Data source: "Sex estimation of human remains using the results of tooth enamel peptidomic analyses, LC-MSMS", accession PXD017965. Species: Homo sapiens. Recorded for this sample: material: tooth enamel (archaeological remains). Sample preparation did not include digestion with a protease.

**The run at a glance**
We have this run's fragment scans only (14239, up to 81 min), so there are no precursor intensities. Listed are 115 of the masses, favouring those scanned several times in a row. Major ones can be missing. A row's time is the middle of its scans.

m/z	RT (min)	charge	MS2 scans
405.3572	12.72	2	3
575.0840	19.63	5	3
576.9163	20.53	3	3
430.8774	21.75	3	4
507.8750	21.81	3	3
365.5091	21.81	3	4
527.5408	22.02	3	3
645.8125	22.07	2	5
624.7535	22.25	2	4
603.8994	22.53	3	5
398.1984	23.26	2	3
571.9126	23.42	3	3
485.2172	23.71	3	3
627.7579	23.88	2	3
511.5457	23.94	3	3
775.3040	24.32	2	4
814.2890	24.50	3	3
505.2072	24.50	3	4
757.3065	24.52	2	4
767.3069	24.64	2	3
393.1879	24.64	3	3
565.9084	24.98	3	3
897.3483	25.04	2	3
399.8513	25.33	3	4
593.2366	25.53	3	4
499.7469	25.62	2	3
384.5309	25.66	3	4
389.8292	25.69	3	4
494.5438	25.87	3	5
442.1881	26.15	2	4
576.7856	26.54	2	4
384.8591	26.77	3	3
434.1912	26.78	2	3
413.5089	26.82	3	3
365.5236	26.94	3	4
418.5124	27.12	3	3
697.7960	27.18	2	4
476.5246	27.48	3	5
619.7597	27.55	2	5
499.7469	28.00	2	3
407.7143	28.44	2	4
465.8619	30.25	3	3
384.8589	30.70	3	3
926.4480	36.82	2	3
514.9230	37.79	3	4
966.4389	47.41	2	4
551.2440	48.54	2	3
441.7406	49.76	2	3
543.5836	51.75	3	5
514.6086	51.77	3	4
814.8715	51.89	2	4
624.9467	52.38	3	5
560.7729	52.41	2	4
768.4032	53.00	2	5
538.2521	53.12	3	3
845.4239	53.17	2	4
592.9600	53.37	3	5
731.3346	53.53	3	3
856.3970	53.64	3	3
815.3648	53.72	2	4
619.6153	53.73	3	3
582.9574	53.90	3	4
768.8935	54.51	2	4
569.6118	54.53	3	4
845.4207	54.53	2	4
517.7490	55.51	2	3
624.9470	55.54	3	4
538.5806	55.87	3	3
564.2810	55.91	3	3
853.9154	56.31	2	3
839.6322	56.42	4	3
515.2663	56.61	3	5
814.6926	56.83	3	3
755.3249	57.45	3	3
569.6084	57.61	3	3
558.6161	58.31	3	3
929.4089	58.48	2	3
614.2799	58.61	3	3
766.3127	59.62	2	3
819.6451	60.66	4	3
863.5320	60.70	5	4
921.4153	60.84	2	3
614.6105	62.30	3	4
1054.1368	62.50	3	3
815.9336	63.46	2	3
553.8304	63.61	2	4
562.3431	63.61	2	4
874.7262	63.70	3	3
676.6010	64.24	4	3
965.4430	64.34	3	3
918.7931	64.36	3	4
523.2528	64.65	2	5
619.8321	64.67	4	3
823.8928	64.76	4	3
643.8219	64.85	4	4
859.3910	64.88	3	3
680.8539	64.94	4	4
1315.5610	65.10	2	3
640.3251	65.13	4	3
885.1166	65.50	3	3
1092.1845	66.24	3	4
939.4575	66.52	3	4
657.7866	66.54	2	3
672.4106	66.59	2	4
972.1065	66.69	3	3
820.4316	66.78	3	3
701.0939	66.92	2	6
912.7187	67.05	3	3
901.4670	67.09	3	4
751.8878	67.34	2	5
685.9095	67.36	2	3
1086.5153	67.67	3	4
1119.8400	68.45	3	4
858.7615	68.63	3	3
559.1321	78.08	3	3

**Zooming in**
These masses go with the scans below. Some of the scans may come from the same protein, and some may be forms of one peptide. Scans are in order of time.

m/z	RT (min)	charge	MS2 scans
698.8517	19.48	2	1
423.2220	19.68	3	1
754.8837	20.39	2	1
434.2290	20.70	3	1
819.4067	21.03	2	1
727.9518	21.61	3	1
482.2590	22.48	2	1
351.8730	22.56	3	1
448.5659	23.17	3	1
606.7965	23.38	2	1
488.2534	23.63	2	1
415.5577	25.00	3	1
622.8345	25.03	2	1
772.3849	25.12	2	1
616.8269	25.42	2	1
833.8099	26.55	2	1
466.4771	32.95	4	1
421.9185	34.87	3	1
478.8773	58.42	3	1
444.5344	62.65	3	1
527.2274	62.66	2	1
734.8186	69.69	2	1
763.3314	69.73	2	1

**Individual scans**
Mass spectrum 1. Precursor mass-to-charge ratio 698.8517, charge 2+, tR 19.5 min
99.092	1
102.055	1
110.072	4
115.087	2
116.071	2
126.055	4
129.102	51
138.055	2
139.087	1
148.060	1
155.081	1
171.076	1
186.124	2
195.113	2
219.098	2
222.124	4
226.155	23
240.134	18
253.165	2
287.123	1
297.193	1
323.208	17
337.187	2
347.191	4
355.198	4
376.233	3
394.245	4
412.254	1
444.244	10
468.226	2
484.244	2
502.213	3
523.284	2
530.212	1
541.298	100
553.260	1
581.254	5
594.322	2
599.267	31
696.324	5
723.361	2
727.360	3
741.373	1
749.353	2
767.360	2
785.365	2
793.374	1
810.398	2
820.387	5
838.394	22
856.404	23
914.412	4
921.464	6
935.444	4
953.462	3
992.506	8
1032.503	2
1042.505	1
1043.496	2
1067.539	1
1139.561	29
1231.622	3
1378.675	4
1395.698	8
Labelled peaks: 148.06 [y1+ +E], 219.10 [y2+ +A], 347.19 [y3+ +K], 444.24 [y4+ +P], 541.30 [y5+ +P], 785.37 [y7+ +ED], 914.41 [y8+ +E], 1042.51 [y9+ +K], 1139.56 [y10+ +P], 355.20 [b3+ +EKP], 741.37 [b6+ +KEE], 856.40 [b7+ +D], 953.46 [b8+ +P], 523.28 [y5-H2O+], 767.36 [y7-H2O+], 240.13 [b2-H2O+], 337.19 [b3-H2O+], 594.32 [b5-H2O+], 723.36 [b6-H2O+], 838.39 [b7-H2O+], 935.44 [b8-H2O+], 468.23 [b8-H2O++], 1032.50 [b9-H2O+], 1231.62 [b11-H2O+], 102.06 [a1+], 195.11 [internal PP], 226.16 [internal KP], 297.19 [internal PKA], 323.21 [internal PPK], 394.25 [internal PPKA], 484.24 [internal PKEE], 502.21 [internal KEED], 599.27 [internal PKEED], 696.32 [internal PKEEDP]
Peptide call: EKPKEEDPPKAE
Reliability: secure
Lower-ranked matches: none
From: Enamelin (ENAM, Q9NRM1)

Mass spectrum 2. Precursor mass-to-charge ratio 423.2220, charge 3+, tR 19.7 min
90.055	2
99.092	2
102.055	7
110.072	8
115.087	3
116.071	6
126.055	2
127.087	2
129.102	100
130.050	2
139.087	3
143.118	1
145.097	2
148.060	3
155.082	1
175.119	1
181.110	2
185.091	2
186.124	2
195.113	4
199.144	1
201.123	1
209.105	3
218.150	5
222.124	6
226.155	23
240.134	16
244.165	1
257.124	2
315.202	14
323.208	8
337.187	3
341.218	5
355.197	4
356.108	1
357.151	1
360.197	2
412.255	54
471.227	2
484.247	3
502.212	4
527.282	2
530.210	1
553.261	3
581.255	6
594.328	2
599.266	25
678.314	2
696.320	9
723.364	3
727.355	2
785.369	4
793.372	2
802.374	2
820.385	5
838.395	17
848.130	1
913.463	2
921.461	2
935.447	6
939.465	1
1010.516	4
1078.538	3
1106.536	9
Compared with scan 1, this peptide measures about 129.04 Da lighter. Shared peaks include scan 1's b3+. Shifted by that mass: scan 1's y2+ to 90.06 (y1+ here), y3+ to 218.15 (y2+ here), y4+ to 315.20 (y3+ here), y5+ to 412.26 (y4+ here), y8+ to 785.37 (y7+ here).
Labelled peaks: 90.06 [y1+ +A], 218.15 [y2+ +K], 315.20 [y3+ +P], 412.26 [y4+ +P], 527.28 [y5+ +D], 785.37 [y7+ +EE], 913.46 [y8+ +K], 1010.52 [y9+ +P], 355.20 [b3+ +EKP], 201.12 [y2-NH3+], 240.13 [b2-H2O+], 337.19 [b3-H2O+], 594.33 [b5-H2O+], 723.36 [b6-H2O+], 838.40 [b7-H2O+], 935.45 [b8-H2O+], 102.06 [a1+], 323.21 [internal PPK], 502.21 [internal KEED], 599.27 [internal PKEED], 696.32 [internal PKEEDP]
Peptide call: EKPKEEDPPKA
Reliability: secure
Lower-ranked matches: none
From: Enamelin (ENAM, Q9NRM1)

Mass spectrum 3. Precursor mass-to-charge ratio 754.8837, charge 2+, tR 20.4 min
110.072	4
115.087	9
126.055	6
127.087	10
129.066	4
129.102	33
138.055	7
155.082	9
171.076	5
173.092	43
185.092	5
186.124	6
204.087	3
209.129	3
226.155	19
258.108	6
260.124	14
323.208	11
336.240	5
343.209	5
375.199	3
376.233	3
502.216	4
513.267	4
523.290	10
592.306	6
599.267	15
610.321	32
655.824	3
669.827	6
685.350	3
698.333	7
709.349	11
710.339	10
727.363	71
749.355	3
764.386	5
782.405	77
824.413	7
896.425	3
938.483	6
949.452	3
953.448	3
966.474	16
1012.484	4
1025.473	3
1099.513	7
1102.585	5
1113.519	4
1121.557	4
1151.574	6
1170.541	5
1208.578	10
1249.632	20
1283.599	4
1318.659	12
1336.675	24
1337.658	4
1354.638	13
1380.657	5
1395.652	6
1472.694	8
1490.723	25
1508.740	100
Labelled peaks: 173.09 [y2+ +PG], 260.12 [y3+ +S], 685.35 [y7+], 782.41 [y8+ +P], 1283.60 [y12+], 1380.66 [y13+ +P], 226.16 [b2+ +KP], 727.36 [b6+], 824.41 [b7+ +P], 1249.63 [b11+], 1336.68 [b12+ +S], 155.08 [y2-H2O+], 764.39 [y8-H2O+], 209.13 [b2-NH3+], 336.24 [b3-H2O+], 709.35 [b6-H2O+], 710.34 [b6-NH3+], 1102.59 [b10-H2O+], 1318.66 [b12-H2O+], 185.09 [internal SP], 323.21 [internal PPK], 502.22 [internal KEED], 513.27 [internal PKAES], 523.29 [internal PPKAE], 599.27 [internal PKEED], 610.32 [internal PPKAES]
Peptide call: KPKEEDPPKAESPG
Reliability: probable
Lower-ranked matches: none
From: Enamelin (ENAM, Q9NRM1)

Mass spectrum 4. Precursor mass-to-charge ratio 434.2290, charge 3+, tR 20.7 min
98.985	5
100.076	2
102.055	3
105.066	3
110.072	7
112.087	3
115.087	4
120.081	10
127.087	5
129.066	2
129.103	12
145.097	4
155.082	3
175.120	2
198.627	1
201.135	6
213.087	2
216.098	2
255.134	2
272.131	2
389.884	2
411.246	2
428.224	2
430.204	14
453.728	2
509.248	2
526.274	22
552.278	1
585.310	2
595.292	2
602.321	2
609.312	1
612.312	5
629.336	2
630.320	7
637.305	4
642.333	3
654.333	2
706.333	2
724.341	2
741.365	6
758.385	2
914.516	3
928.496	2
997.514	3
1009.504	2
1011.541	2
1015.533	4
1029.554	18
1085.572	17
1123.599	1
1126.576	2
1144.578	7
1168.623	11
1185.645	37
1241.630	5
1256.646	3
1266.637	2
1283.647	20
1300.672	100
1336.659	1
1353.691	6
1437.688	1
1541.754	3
Labelled peaks: 928.50 [y8+], 1029.55 [y9+ +T], 1144.58 [y10+ +D], 272.13 [b2+ +RD], 430.20 [b4+ +TG], 630.32 [b6+ +LS], 758.39 [b7+ +Q], 428.22 [b8++ +P], 1011.54 [b9+ +R], 526.27 [y4-NH3+], 654.33 [y5-NH3+], 1126.58 [y10-H2O+], 612.31 [b6-H2O+], 741.37 [b7-NH3+], 1300.67 [parent+], 112.09 [Imm-R-NH3]
Peptide call: RDTGLSQPRRD
Reliability: secure
Lower-ranked matches: none
From: Dentin matrix acidic phosphoprotein 1 (DMP1, Q13316)

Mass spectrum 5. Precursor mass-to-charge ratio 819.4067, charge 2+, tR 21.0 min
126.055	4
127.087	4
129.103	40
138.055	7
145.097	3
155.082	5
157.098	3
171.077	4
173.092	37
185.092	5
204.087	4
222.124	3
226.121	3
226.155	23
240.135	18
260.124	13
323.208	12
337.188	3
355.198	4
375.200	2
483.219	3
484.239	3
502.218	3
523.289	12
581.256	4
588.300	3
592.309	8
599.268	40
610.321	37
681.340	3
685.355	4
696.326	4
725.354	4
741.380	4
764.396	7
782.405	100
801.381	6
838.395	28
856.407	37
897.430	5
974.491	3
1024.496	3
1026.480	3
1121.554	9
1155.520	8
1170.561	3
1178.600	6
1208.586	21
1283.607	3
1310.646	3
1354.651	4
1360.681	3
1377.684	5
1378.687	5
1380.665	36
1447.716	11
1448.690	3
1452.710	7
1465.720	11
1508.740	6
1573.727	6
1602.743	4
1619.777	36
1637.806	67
Compared with scan 3, this peptide measures about 129.05 Da heavier. Recurring here: that scan's y2+, y3+, y7+, y8+, y12+ and y13+. Moved by the same mass: scan 3's b2+ to 355.20 (b3+ here), b6+ to 856.41 (b7+ here), b11+ to 1378.69 (b12+ here), b12+ to 1465.72 (b13+ here).
Labelled peaks: 173.09 [y2+ +PG], 260.12 [y3+ +S], 588.30 [y6+ +KAE], 685.36 [y7+ +P], 782.41 [y8+ +P], 897.43 [y9+ +D], 1026.48 [y10+ +E], 1155.52 [y11+ +E], 1283.61 [y12+ +K], 1380.67 [y13+ +P], 355.20 [b3+ +EKP], 741.38 [b6+ +KEE], 856.41 [b7+ +D], 1178.60 [b10+ +PPK], 1378.69 [b12+ +AE], 1465.72 [b13+ +S], 155.08 [y2-H2O+], 764.40 [y8-H2O+], 240.14 [b2-H2O+], 337.19 [b3-H2O+], 838.40 [b7-H2O+], 1360.68 [b12-H2O+], 681.34 [b12-NH3++], 1447.72 [b13-H2O+], 1448.69 [b13-NH3+], 1637.81 [parent+], 157.10 [internal SP-CO], 185.09 [internal SP], 226.16 [internal KP], 323.21 [internal PPK], 484.24 [internal PKEE], 502.22 [internal KEED], 523.29 [internal PPKAE], 599.27 [internal PKEED], 610.32 [internal PPKAES]
Peptide call: EKPKEEDPPKAESPG
Reliability: secure
Lower-ranked matches: none
From: Enamelin (ENAM, Q9NRM1)

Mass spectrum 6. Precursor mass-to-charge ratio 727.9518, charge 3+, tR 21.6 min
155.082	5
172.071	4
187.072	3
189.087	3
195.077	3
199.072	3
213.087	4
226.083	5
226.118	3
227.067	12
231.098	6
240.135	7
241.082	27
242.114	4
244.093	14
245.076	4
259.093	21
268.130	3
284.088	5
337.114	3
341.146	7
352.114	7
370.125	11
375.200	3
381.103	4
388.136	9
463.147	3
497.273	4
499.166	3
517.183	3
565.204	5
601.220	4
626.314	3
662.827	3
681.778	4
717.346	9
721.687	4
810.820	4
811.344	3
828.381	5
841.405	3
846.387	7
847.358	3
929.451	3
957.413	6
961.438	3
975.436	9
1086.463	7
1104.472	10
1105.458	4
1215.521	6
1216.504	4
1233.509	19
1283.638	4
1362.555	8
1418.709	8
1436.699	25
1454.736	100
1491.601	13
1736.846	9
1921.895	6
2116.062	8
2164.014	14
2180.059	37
Labelled peaks: 717.35 [b6+], 846.39 [b7+ +E], 975.44 [b8+ +E], 1104.47 [b9+ +E], 1233.51 [b10+ +E], 1362.56 [b11+ +E], 681.78 [b11++], 1491.60 [b12+ +E], 810.82 [b13++ +E], 244.09 [y2-H2O+], 245.08 [y2-NH3+], 240.14 [b2-H2O+], 497.27 [b4-H2O+], 828.38 [b7-H2O+], 957.41 [b8-H2O+], 1086.46 [b9-H2O+], 1215.52 [b10-H2O+], 1216.50 [b10-NH3+], 370.13 [internal EEE-H2O], 388.14 [internal EEE]
Peptide call: KEKESDEEEEEEEEGNEN
Reliability: probable
Lower-ranked matches: none
From: Integrin-binding sialoprotein (IBSP, P21815)

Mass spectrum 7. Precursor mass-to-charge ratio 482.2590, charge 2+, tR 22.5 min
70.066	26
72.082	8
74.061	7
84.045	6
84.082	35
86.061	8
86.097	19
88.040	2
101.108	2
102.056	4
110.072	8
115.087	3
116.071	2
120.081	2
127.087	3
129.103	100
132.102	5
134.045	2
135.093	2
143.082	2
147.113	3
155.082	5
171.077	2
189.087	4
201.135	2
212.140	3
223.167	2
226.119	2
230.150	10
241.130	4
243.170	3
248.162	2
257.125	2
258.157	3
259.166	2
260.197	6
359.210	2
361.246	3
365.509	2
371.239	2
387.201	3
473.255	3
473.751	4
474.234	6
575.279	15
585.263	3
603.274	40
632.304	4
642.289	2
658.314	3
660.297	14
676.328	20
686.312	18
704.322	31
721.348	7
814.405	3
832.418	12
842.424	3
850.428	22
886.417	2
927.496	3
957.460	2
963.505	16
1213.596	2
Labelled peaks: 132.10 [y1+ +L], 260.20 [y2+ +K], 361.25 [y3+ +T], 258.16 [b2+ +TR], 387.20 [b3+ +E], 474.23 [b4+ +S], 603.27 [b5+ +E], 704.32 [b6+ +T], 832.42 [b7+ +K], 243.17 [y2-NH3+], 241.13 [b2-NH3+], 585.26 [b5-H2O+], 686.31 [b6-H2O+], 814.41 [b7-H2O+], 74.06 [a1+], 575.28 [a5+], 676.33 [a6+], 473.26 [parent-H2O++], 473.75 [parent-NH3++], 84.05 [Imm-E-H2O], 84.08 [Imm-K-NH3], 86.10 [Imm-L/I], 101.11 [Imm-K], 102.06 [Imm-E]
Peptide call: TRESETKL
Reliability: probable
Lower-ranked matches: none
From: Clusterin (CLU, P10909)

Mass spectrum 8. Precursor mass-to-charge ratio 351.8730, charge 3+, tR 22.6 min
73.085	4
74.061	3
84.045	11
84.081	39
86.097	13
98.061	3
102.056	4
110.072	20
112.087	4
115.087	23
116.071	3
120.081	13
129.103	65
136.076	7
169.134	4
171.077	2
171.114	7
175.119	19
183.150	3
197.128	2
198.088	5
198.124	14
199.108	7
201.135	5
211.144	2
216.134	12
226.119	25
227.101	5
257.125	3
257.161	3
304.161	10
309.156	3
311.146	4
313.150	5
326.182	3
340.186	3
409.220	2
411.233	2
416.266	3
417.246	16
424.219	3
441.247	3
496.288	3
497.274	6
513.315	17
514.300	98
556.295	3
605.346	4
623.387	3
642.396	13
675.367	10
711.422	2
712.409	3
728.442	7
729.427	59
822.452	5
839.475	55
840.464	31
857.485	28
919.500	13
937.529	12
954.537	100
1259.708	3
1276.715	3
Labelled peaks: 175.12 [y1+ +R], 304.16 [y2+ +E], 417.25 [y3+ +L], 514.30 [y4+ +P], 642.40 [y5+ +K], 729.43 [y6+ +S], 857.49 [y7+ +Q], 954.54 [y8+ +P], 197.13 [b2+ +VP], 496.29 [y4-H2O+], 497.27 [y4-NH3+], 711.42 [y6-H2O+], 839.48 [y7-H2O+], 840.46 [y7-NH3+], 169.13 [a2+], 183.15 [internal PL-CO], 198.12 [internal PQ-CO], 211.14 [internal PL], 216.13 [internal SK], 226.12 [internal PQ], 313.15 [internal PQS], 340.19 [internal PLE], 441.25 [internal PQSK], 84.05 [Imm-E-H2O], 84.08 [Imm-K-NH3], 86.10 [Imm-L/I], 102.06 [Imm-E], 112.09 [Imm-R-NH3]
Peptide call: VPQSKPLER
Reliability: secure
Lower-ranked matches: none
From: Dentin sialophosphoprotein (DSPP, Q9NZW4)

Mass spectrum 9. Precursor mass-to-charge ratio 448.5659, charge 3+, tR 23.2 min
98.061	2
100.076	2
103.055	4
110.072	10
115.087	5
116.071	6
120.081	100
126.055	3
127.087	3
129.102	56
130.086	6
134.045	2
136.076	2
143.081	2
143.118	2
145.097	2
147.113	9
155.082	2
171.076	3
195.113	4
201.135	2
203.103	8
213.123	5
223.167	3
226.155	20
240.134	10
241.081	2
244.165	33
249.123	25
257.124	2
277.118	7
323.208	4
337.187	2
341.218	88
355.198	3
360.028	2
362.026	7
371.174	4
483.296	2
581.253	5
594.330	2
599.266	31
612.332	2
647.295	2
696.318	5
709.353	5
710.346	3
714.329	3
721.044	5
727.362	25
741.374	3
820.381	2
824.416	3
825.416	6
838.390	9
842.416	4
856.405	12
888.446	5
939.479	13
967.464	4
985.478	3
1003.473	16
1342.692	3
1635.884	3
Labelled peaks: 147.11 [y1+ +K], 244.17 [y2+ +P], 341.22 [y3+ +P], 714.33 [y6+ +EED], 939.48 [y8+ +PK], 277.12 [b2+ +FE], 888.45 [b7+], 1003.47 [b8+ +D], 129.10 [y1-H2O+], 130.09 [y1-NH3+], 226.16 [y2-H2O+], 323.21 [y3-H2O+], 696.32 [y6-H2O+], 824.42 [y7-H2O+], 249.12 [a2+], 195.11 [internal PP], 337.19 [internal EKP-H2O], 355.20 [internal EKP], 483.30 [internal EKPK], 599.27 [internal PKEED], 120.08 [Imm-F]
Peptide call: FEKPKEEDPPK
Reliability: secure
Lower-ranked matches: none
From: Enamelin (ENAM, Q9NRM1)

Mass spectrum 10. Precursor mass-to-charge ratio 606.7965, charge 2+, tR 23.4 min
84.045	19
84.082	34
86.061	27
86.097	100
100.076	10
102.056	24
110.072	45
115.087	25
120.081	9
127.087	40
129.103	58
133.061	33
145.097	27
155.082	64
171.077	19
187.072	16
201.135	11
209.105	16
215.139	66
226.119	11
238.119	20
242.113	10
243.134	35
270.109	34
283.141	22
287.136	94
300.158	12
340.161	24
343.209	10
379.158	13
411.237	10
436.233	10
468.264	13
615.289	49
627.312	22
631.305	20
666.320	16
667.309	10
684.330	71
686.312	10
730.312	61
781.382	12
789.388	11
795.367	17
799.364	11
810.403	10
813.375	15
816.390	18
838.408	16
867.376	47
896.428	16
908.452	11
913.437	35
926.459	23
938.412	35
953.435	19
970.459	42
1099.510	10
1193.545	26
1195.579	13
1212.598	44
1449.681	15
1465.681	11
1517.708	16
Labelled peaks: 133.06 [y1+ +N], 287.14 [y3+ +PG], 631.31 [y6+ +KSE], 816.39 [y8+ +GQ], 913.44 [y9+ +P], 970.46 [y10+ +G], 1099.51 [y11+ +E], 243.13 [b2+ +IE], 300.16 [b3+ +G], 926.46 [b9+], 270.11 [y3-NH3+], 799.36 [y8-NH3+], 953.44 [y10-NH3+], 908.45 [b9-H2O+], 215.14 [a2+], 283.14 [internal PGQ], 340.16 [internal GPGQ], 411.24 [internal PGQK], 627.31 [internal PGQKSE], 84.05 [Imm-E-H2O], 84.08 [Imm-K-NH3], 86.10 [Imm-L/I], 102.06 [Imm-E]
Peptide call: IEGPGQKSEPGN
Reliability: secure
Lower-ranked matches: none
From: Dentin sialophosphoprotein (DSPP, Q9NZW4)

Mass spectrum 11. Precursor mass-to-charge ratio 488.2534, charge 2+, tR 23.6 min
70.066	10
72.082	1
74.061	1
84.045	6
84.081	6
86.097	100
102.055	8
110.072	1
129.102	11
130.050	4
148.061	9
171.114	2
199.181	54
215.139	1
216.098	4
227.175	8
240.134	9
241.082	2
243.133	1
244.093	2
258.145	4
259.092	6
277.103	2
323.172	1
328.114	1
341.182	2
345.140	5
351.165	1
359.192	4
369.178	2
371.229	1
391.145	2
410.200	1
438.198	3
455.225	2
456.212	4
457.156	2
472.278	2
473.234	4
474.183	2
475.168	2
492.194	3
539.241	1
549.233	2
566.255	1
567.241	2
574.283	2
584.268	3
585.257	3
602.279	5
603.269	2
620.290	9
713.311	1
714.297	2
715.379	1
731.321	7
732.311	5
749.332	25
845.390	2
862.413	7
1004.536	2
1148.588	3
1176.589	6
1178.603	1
Labelled peaks: 148.06 [y1+ +E], 277.10 [y2+ +E], 391.15 [y3+ +N], 492.19 [y4+ +T], 620.29 [y5+ +K], 749.33 [y6+ +E], 862.41 [y7+ +I], 227.18 [b2+ +LI], 130.05 [y1-H2O+], 259.09 [y2-H2O+], 474.18 [y4-H2O+], 475.17 [y4-NH3+], 602.28 [y5-H2O+], 731.32 [y6-H2O+], 732.31 [y6-NH3+], 845.39 [y7-NH3+], 199.18 [a2+], 215.14 [internal IE-CO], 216.10 [internal TN], 240.13 [internal EK-H2O], 243.13 [internal IE], 244.09 [internal NE], 258.15 [internal EK], 341.18 [internal EKT-H2O], 345.14 [internal TNE], 359.19 [internal EKT], 371.23 [internal IEK], 472.28 [internal IEKT], 473.23 [internal EKTN], 74.06 [Imm-T], 84.05 [Imm-E-H2O], 84.08 [Imm-K-NH3], 86.10 [Imm-L/I], 102.06 [Imm-E]
Peptide call: LIEKTNEE
Reliability: secure
Lower-ranked matches: none
From: Clusterin (CLU, P10909)

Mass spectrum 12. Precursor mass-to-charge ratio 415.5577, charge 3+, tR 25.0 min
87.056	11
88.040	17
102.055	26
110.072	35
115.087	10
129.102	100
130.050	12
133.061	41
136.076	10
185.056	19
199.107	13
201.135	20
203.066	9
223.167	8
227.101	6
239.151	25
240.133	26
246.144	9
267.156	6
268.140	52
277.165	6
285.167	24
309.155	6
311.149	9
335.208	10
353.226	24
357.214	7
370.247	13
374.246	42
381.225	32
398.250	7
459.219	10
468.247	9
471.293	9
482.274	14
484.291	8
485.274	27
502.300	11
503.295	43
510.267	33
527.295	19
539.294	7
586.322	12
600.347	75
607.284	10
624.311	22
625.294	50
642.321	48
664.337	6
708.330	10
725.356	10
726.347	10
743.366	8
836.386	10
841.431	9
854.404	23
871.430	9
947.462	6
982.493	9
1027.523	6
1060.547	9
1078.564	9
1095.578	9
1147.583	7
Labelled peaks: 133.06 [y1+ +N], 246.14 [y2+ +L], 374.25 [y3+ +K], 502.30 [y4+ +Q], 285.17 [b2+ +QR], 398.25 [b3+ +I], 527.30 [b4+ +E], 642.32 [b5+ +D], 743.37 [b6+ +T], 871.43 [b7+ +Q], 357.21 [y3-NH3+], 484.29 [y4-H2O+], 485.27 [y4-NH3+], 586.32 [y5-NH3+], 267.16 [b2-H2O+], 268.14 [b2-NH3+], 381.23 [b3-NH3+], 510.27 [b4-NH3+], 624.31 [b5-H2O+], 625.29 [b5-NH3+], 725.36 [b6-H2O+], 726.35 [b6-NH3+], 854.40 [b7-NH3+], 982.49 [b8-NH3+], 1095.58 [b9-NH3+], 370.25 [internal QKL], 471.29 [internal TQKL], 87.06 [Imm-N], 88.04 [Imm-D], 102.06 [Imm-E]
Peptide call: QRIEDTQKLN
Reliability: secure
Lower-ranked matches: none
From: Dentin sialophosphoprotein (DSPP, Q9NZW4)

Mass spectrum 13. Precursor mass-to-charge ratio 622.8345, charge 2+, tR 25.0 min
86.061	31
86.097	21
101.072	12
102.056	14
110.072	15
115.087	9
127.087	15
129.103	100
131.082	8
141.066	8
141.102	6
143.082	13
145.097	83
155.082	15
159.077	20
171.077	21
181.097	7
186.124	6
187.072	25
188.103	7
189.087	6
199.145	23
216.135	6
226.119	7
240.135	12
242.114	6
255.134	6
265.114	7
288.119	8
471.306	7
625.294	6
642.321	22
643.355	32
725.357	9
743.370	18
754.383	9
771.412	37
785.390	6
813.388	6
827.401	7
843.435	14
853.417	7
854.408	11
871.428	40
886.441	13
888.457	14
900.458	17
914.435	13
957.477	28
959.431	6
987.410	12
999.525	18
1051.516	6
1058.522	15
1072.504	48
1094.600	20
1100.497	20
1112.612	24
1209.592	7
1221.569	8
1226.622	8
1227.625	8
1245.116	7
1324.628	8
Same neutral mass as scan 12, at another charge and at about the same time. The peaks in common include that scan's b5+, b6+ and b7+.
Labelled peaks: 642.32 [b5+], 743.37 [b6+ +T], 871.43 [b7+ +Q], 999.53 [b8+ +K], 1112.61 [b9+ +L], 625.29 [b5-NH3+], 725.36 [b6-H2O+], 853.42 [b7-H2O+], 854.41 [b7-NH3+], 1094.60 [b9-H2O+], 101.07 [a1+], 843.44 [a7+], 86.10 [Imm-L/I], 102.06 [Imm-E]
Peptide call: QRIEDTQKLN
Reliability: secure
Lower-ranked matches: none
From: Dentin sialophosphoprotein (DSPP, Q9NZW4)

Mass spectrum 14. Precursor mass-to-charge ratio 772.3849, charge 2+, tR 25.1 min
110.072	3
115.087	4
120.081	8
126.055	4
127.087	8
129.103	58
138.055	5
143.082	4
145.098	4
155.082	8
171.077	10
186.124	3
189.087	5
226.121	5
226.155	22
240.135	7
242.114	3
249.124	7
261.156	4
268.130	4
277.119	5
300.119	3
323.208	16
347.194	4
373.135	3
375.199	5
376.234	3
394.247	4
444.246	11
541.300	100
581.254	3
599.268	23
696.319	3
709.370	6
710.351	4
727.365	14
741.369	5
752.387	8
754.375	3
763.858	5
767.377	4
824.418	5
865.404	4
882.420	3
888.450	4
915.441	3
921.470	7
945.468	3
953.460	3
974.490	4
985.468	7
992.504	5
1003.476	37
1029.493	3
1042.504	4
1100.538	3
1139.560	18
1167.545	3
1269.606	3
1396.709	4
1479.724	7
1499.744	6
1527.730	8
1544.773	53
Compared with scan 1, the neutral mass is about 147.07 Da heavier. Shared peaks include that scan's y3+, y4+, y5+, y9+ and y10+. Shifted by that mass: that scan's b6+ to 888.45 (b7+ here), b7+ to 1003.48 (b8+ here), b8+ to 1100.54 (b9+ here).
Labelled peaks: 347.19 [y3+ +KAE], 444.25 [y4+ +P], 541.30 [y5+ +P], 1042.50 [y9+], 1139.56 [y10+ +P], 277.12 [b2+ +FE], 888.45 [b7+], 1003.48 [b8+ +D], 1100.54 [b9+ +P], 1396.71 [b12+ +PKA], 985.47 [b8-H2O+], 249.12 [a2+], 323.21 [internal PPK], 394.25 [internal PPKA], 599.27 [internal PKEED], 696.32 [internal PKEEDP], 120.08 [Imm-F]
Peptide call: FEKPKEEDPPKAE
Reliability: secure
Lower-ranked matches: none
From: Enamelin (ENAM, Q9NRM1)

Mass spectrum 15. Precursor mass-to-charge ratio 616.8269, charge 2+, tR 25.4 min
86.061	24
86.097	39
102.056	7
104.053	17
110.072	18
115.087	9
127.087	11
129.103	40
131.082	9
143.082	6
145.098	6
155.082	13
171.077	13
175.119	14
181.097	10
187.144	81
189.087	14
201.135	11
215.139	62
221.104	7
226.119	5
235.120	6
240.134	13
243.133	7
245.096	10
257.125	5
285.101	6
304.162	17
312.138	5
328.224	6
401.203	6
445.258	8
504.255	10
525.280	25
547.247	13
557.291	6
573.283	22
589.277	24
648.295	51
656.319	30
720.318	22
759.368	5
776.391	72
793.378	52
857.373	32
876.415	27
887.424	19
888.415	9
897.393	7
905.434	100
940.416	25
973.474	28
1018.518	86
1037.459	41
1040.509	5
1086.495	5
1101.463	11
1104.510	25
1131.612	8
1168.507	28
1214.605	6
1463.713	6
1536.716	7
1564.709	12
Labelled peaks: 175.12 [y1+ +R], 304.16 [y2+ +E], 547.25 [y4+ +NE], 648.30 [y5+ +T], 776.39 [y6+ +K], 905.43 [y7+ +E], 1018.52 [y8+ +I], 1131.61 [y9+ +L], 215.14 [b2+ +TL], 328.22 [b3+ +I], 759.37 [y6-NH3+], 887.42 [y7-H2O+], 888.42 [y7-NH3+], 187.14 [a2+], 243.13 [internal IE], 86.10 [Imm-L/I], 102.06 [Imm-E]
Peptide call: TLIEKTNEER
Reliability: secure
Lower-ranked matches: none
From: Clusterin (CLU, P10909)

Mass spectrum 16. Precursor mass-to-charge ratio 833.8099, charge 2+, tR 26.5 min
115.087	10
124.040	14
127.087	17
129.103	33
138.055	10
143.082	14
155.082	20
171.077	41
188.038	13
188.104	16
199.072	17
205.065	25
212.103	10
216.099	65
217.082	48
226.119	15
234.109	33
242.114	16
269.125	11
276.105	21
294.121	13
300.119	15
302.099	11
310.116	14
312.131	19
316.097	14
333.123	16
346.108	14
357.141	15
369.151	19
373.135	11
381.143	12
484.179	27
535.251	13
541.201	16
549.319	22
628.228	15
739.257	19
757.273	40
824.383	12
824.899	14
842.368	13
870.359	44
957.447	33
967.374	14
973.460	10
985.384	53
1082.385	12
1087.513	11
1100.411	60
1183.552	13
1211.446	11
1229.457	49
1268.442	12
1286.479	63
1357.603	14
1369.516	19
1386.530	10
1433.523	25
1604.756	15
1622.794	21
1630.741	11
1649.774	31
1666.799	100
Labelled peaks: 234.11 [y2+ +QS], 381.14 [y3+ +M(ox)], 312.13 [b3+ +SSH], 369.15 [b4+ +G], 484.18 [b5+ +D], 541.20 [b6+ +G], 628.23 [b7+ +S], 757.27 [b8+ +E], 870.36 [b9+ +L], 985.38 [b10+ +D], 1100.41 [b11+ +D], 1229.46 [b12+ +E], 1286.48 [b13+ +G], 1433.52 [b14+ +M(ox)], 216.10 [y2-H2O+], 217.08 [y2-NH3+], 294.12 [b3-H2O+], 739.26 [b8-H2O+], 967.37 [b10-H2O+], 1211.45 [b12-H2O+], 1369.52 [b14-CH4SO+], 842.37 [a9+], 205.07 [internal GM(ox)], 302.10 [internal DEG], 310.12 [internal HGD], 333.12 [internal GM(ox)Q]
Peptide call: SSHGDGSELDDEGM(ox)QS
Reliability: secure
Lower-ranked matches: none
From: Dentin matrix acidic phosphoprotein 1 (DMP1, Q13316)

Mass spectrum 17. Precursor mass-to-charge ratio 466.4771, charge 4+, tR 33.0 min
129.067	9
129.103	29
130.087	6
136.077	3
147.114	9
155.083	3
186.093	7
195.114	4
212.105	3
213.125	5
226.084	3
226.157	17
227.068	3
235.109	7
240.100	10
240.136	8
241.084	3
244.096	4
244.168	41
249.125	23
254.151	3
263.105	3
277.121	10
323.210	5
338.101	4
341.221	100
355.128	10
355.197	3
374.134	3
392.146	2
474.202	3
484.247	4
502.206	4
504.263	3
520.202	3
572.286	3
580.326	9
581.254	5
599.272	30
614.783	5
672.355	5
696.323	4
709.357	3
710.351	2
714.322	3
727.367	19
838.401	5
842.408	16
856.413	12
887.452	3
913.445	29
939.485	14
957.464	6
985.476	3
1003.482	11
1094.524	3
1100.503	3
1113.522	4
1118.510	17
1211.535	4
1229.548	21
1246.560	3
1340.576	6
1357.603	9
Relative to scan 9, this peptide measures about 519.20 Da heavier. Shared peaks include scan 9's b2+, y1+, y2+, y3+ and y8+.
Labelled peaks: 147.11 [y1+ +K], 244.17 [y2+ +P], 341.22 [y3+ +P], 939.49 [y8+], 672.36 [y11++ +FEK], 277.12 [b2+ +FE], 129.10 [y1-H2O+], 130.09 [y1-NH3+], 226.16 [y2-H2O+], 323.21 [y3-H2O+], 696.32 [y6-H2O+], 249.13 [a2+], 392.15 [internal DFE], 484.25 [internal PKEE], 599.27 [internal PKEED]
Peptide call: FEQDFEKPKEEDPPK
Reliability: secure
Lower-ranked matches: none
From: Enamelin (ENAM, Q9NRM1)

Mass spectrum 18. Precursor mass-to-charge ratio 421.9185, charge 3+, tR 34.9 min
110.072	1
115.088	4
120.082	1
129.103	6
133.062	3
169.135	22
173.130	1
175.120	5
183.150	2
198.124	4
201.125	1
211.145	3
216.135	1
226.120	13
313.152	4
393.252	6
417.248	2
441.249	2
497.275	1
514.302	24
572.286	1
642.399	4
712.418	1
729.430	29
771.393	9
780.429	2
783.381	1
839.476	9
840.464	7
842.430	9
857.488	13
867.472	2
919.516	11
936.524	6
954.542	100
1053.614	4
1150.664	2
Relative to scan 8, this peptide measures about 210.14 Da heavier. Recurring here: that scan's y1+, y3+, y4+, y5+, y6+, y7+ and y8+.
Labelled peaks: 175.12 [y1+ +R], 417.25 [y3+ +LE], 514.30 [y4+ +P], 642.40 [y5+ +K], 729.43 [y6+ +S], 857.49 [y7+ +Q], 954.54 [y8+ +P], 1053.61 [y9+ +V], 1150.66 [y10+ +P], 211.15 [b2+ +IP], 497.28 [y4-NH3+], 839.48 [y7-H2O+], 840.46 [y7-NH3+], 936.52 [y8-H2O+], 183.15 [a2+], 198.12 [internal PQ-CO], 216.14 [internal SK], 226.12 [internal PQ], 313.15 [internal PQS], 441.25 [internal PQSK]
Peptide call: IPVPQSKPLER
Reliability: secure
Lower-ranked matches: none
From: Dentin sialophosphoprotein (DSPP, Q9NZW4)

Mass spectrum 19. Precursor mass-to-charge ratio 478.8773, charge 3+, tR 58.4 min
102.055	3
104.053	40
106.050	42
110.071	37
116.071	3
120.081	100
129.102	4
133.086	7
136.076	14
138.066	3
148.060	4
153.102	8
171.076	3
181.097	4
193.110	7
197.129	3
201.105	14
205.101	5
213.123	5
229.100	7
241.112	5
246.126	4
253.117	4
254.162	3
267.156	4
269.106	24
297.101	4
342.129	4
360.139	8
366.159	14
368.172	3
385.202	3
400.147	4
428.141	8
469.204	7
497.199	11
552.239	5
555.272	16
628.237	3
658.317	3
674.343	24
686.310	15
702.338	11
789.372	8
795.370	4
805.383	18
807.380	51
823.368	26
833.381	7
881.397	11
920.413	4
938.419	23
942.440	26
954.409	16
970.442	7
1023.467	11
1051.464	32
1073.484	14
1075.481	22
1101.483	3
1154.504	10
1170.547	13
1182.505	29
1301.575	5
Labelled peaks: 106.05 [y1+ +S], 253.12 [y2+ +F], 807.38 [y7+], 938.42 [y8+ +M], 1075.48 [y9+ +H], 229.10 [b2+ +MP], 360.14 [b3+ +M], 497.20 [b4+ +H], 628.24 [b5+ +M], 881.40 [b7+ +PR], 1182.51 [b10+ +M(ox)PG], 789.37 [y7-H2O+], 920.41 [y8-H2O+], 342.13 [b3-H2O+], 201.11 [a2+], 469.20 [a4+], 1154.50 [a10+], 241.11 [internal MH-CO], 254.16 [internal PR], 269.11 [internal MH], 366.16 [internal PMH], 385.20 [internal MPR], 400.15 [internal MHM], 555.27 [internal PRM(ox)PG], 702.34 [internal PRM(ox)PGF], 104.05 [Imm-M], 110.07 [Imm-H], 120.08 [Imm-F]
Peptide call: MPMHMPRM(ox)PGFS
Reliability: secure
Lower-ranked matches: none
From: Enamelin (ENAM, Q9NRM1)

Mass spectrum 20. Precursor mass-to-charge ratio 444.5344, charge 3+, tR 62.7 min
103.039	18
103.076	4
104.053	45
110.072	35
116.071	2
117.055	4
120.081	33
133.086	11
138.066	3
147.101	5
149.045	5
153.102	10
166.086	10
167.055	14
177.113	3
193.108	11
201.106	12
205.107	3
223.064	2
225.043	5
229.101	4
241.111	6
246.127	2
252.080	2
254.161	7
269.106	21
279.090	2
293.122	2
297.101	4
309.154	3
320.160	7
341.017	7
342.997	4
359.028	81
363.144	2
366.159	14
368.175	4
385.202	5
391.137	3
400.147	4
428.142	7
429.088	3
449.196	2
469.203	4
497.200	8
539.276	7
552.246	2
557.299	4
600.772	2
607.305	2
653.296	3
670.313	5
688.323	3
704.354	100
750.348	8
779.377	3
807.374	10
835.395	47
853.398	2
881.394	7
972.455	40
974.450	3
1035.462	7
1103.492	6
Against scan 19, this peptide measures about 103.03 Da lighter. Recurring here: scan 19's b2+, b4+ and b7+. Shifted by that mass: scan 19's y7+ to 704.35 (y6+ here), y8+ to 835.40 (y7+ here), y9+ to 972.46 (y8+ here).
Labelled peaks: 166.09 [y1+ +F], 320.16 [y3+ +PG], 607.31 [y5+ +RM], 704.35 [y6+ +P], 835.40 [y7+ +M], 972.46 [y8+ +H], 1103.49 [y9+ +M], 552.25 [y9++], 600.77 [y10++ +P], 229.10 [b2+ +MP], 497.20 [b4+ +MH], 881.39 [b7+ +MPR], 201.11 [a2+], 469.20 [a4+], 853.40 [a7+], 241.11 [internal MH-CO], 254.16 [internal PR], 269.11 [internal MH], 366.16 [internal PMH], 385.20 [internal MPR], 400.15 [internal MHM], 539.28 [internal PRMPG], 750.35 [internal PMHMPR], 104.05 [Imm-M], 110.07 [Imm-H], 120.08 [Imm-F]
Peptide call: MPMHMPRMPGF
Reliability: secure
Lower-ranked matches: none
From: Enamelin (ENAM, Q9NRM1)

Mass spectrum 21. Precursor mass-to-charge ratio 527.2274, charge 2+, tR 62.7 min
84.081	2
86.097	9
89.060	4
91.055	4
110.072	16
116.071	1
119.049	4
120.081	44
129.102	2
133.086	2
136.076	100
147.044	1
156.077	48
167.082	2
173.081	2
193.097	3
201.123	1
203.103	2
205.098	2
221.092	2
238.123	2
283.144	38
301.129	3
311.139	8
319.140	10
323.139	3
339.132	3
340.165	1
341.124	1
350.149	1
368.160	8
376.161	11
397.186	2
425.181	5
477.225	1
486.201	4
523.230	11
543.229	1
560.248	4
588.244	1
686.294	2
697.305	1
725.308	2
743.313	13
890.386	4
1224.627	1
Labelled peaks: 156.08 [y1+ +H], 319.14 [y2+ +Y], 376.16 [y3+ +G], 523.23 [y4+ +F], 686.29 [y5+ +Y], 743.31 [y6+ +G], 890.39 [y7+ +F], 311.14 [b2+ +YF], 368.16 [b3+ +G], 301.13 [y2-H2O+], 350.15 [b3-H2O+], 283.14 [a2+], 340.17 [a3+], 193.10 [internal GY-CO], 205.10 [internal FG], 221.09 [internal GY], 425.18 [internal GYFG], 110.07 [Imm-H], 120.08 [Imm-F], 136.08 [Imm-Y]
Peptide call: YFGYFGYH
Reliability: secure
Lower-ranked matches: none
From: Enamelin (ENAM, Q9NRM1)

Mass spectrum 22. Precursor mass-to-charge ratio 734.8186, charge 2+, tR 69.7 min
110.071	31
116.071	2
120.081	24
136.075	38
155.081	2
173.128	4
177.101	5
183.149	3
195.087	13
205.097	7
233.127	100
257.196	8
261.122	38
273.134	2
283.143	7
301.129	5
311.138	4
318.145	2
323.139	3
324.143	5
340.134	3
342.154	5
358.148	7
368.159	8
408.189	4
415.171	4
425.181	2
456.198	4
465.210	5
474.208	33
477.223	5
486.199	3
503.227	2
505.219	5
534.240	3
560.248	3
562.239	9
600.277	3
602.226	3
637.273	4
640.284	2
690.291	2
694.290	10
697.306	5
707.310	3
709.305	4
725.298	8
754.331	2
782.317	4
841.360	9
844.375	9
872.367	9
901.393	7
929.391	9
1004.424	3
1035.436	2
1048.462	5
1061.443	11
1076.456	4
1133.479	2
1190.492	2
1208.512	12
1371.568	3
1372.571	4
Labelled peaks: 474.21 [y5+], 637.27 [y6+ +Y], 694.29 [y7+ +G], 841.36 [y8+ +F], 1004.42 [y9+ +Y], 1061.44 [y10+ +G], 1208.51 [y11+ +F], 1371.57 [y12+ +Y], 261.12 [b2+ +PY], 408.19 [b3+ +F], 465.21 [b4+ +G], 697.31 [b12++], 233.13 [a2+], 177.10 [internal FG-CO], 195.09 [internal HG], 205.10 [internal FG], 273.13 [internal YH-CO], 283.14 [internal YF-CO], 301.13 [internal YH], 311.14 [internal YF], 342.15 [internal HGF], 358.15 [internal GYH], 368.16 [internal YFG], 415.17 [internal GYHG], 425.18 [internal GYFG], 505.22 [internal FGYH], 110.07 [Imm-H], 120.08 [Imm-F], 136.08 [Imm-Y], 1372.57 [y12+ 13C]
Peptide call: PYFGYFGYHGFGG
Reliability: secure
Lower-ranked matches: none
From: Enamelin (ENAM, Q9NRM1)

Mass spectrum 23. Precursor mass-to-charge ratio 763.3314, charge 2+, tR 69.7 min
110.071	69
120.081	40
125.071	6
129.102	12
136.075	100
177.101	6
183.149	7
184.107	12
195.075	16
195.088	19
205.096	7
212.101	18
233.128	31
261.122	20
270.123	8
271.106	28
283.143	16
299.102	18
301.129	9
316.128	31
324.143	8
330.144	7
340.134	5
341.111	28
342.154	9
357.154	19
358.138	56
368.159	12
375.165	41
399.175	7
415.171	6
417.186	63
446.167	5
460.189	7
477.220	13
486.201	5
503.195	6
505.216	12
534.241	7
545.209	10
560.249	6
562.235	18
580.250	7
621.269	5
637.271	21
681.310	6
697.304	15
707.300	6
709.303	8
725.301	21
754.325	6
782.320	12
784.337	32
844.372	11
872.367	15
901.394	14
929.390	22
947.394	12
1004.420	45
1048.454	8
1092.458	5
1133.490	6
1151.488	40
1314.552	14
Labelled peaks: 417.19 [y4+], 580.25 [y5+ +Y], 637.27 [y6+ +G], 784.34 [y7+ +F], 947.39 [y8+ +Y], 1004.42 [y9+ +G], 1151.49 [y10+ +F], 1314.55 [y11+ +Y], 212.10 [b2+ +NP], 375.17 [b3+ +Y], 205.10 [y2-H2O+], 399.18 [y4-H2O+], 195.08 [b2-NH3+], 357.15 [b3-H2O+], 358.14 [b3-NH3+], 184.11 [a2+], 754.33 [parent-H2O++], 195.09 [internal HG], 233.13 [internal PY-CO], 261.12 [internal PY], 301.13 [internal YH], 342.15 [internal HGF], 368.16 [internal YFG], 415.17 [internal GYHG], 505.22 [internal FGYH], 110.07 [Imm-H], 120.08 [Imm-F], 136.08 [Imm-Y]
Peptide call: NPYFGYFGYHGFG
Reliability: secure
Lower-ranked matches: none
From: Enamelin (ENAM, Q9NRM1)

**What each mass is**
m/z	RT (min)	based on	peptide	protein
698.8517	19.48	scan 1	EKPKEEDPPKAE	ENAM
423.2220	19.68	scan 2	EKPKEEDPPKA	ENAM
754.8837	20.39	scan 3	KPKEEDPPKAESPG	ENAM
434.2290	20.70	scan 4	RDTGLSQPRRD	DMP1
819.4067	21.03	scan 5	EKPKEEDPPKAESPG	ENAM
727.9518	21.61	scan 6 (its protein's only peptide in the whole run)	KEKESDEEEEEEEEGNEN	IBSP (rests on one peptide)
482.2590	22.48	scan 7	TRESETKL	CLU
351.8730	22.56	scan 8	VPQSKPLER	DSPP
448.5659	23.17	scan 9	FEKPKEEDPPK	ENAM
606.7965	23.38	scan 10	IEGPGQKSEPGN	DSPP
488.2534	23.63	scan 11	LIEKTNEE	CLU
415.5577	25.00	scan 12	QRIEDTQKLN	DSPP
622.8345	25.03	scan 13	QRIEDTQKLN	DSPP
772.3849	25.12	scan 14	FEKPKEEDPPKAE	ENAM
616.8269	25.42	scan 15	TLIEKTNEER	CLU
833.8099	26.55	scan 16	SSHGDGSELDDEGM(ox)QS	DMP1
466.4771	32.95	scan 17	FEQDFEKPKEEDPPK	ENAM
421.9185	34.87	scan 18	IPVPQSKPLER	DSPP
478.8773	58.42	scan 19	MPMHMPRM(ox)PGFS	ENAM
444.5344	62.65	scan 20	MPMHMPRMPGF	ENAM
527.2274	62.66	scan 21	YFGYFGYH	ENAM
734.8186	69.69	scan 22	PYFGYFGYHGFGG	ENAM
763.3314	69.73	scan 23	NPYFGYFGYHGFG	ENAM

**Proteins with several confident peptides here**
- Scans 1, 2, 3, 5, 9, 14, 17, 19, 20, 21, 22 and 23: 12 peptides of Enamelin (ENAM, Q9NRM1). These scans cover residues 40-51, 197-210 and 220-239 of its 1142 residues.
- Scans 4 and 16: 2 peptides of Dentin matrix acidic phosphoprotein 1 (DMP1, Q13316). These scans cover residues 202-217 and 302-312 of its 513 residues.
- Scans 7, 11 and 15: 3 peptides of Clusterin (CLU, P10909). These scans cover residues 58-67 and 88-95 of its 449 residues.
- Scans 8, 10, 12, 13 and 18: 4 peptides of Dentin sialophosphoprotein (DSPP, Q9NZW4). These scans cover residues 16-26, 339-348 and 423-434 of its 1301 residues.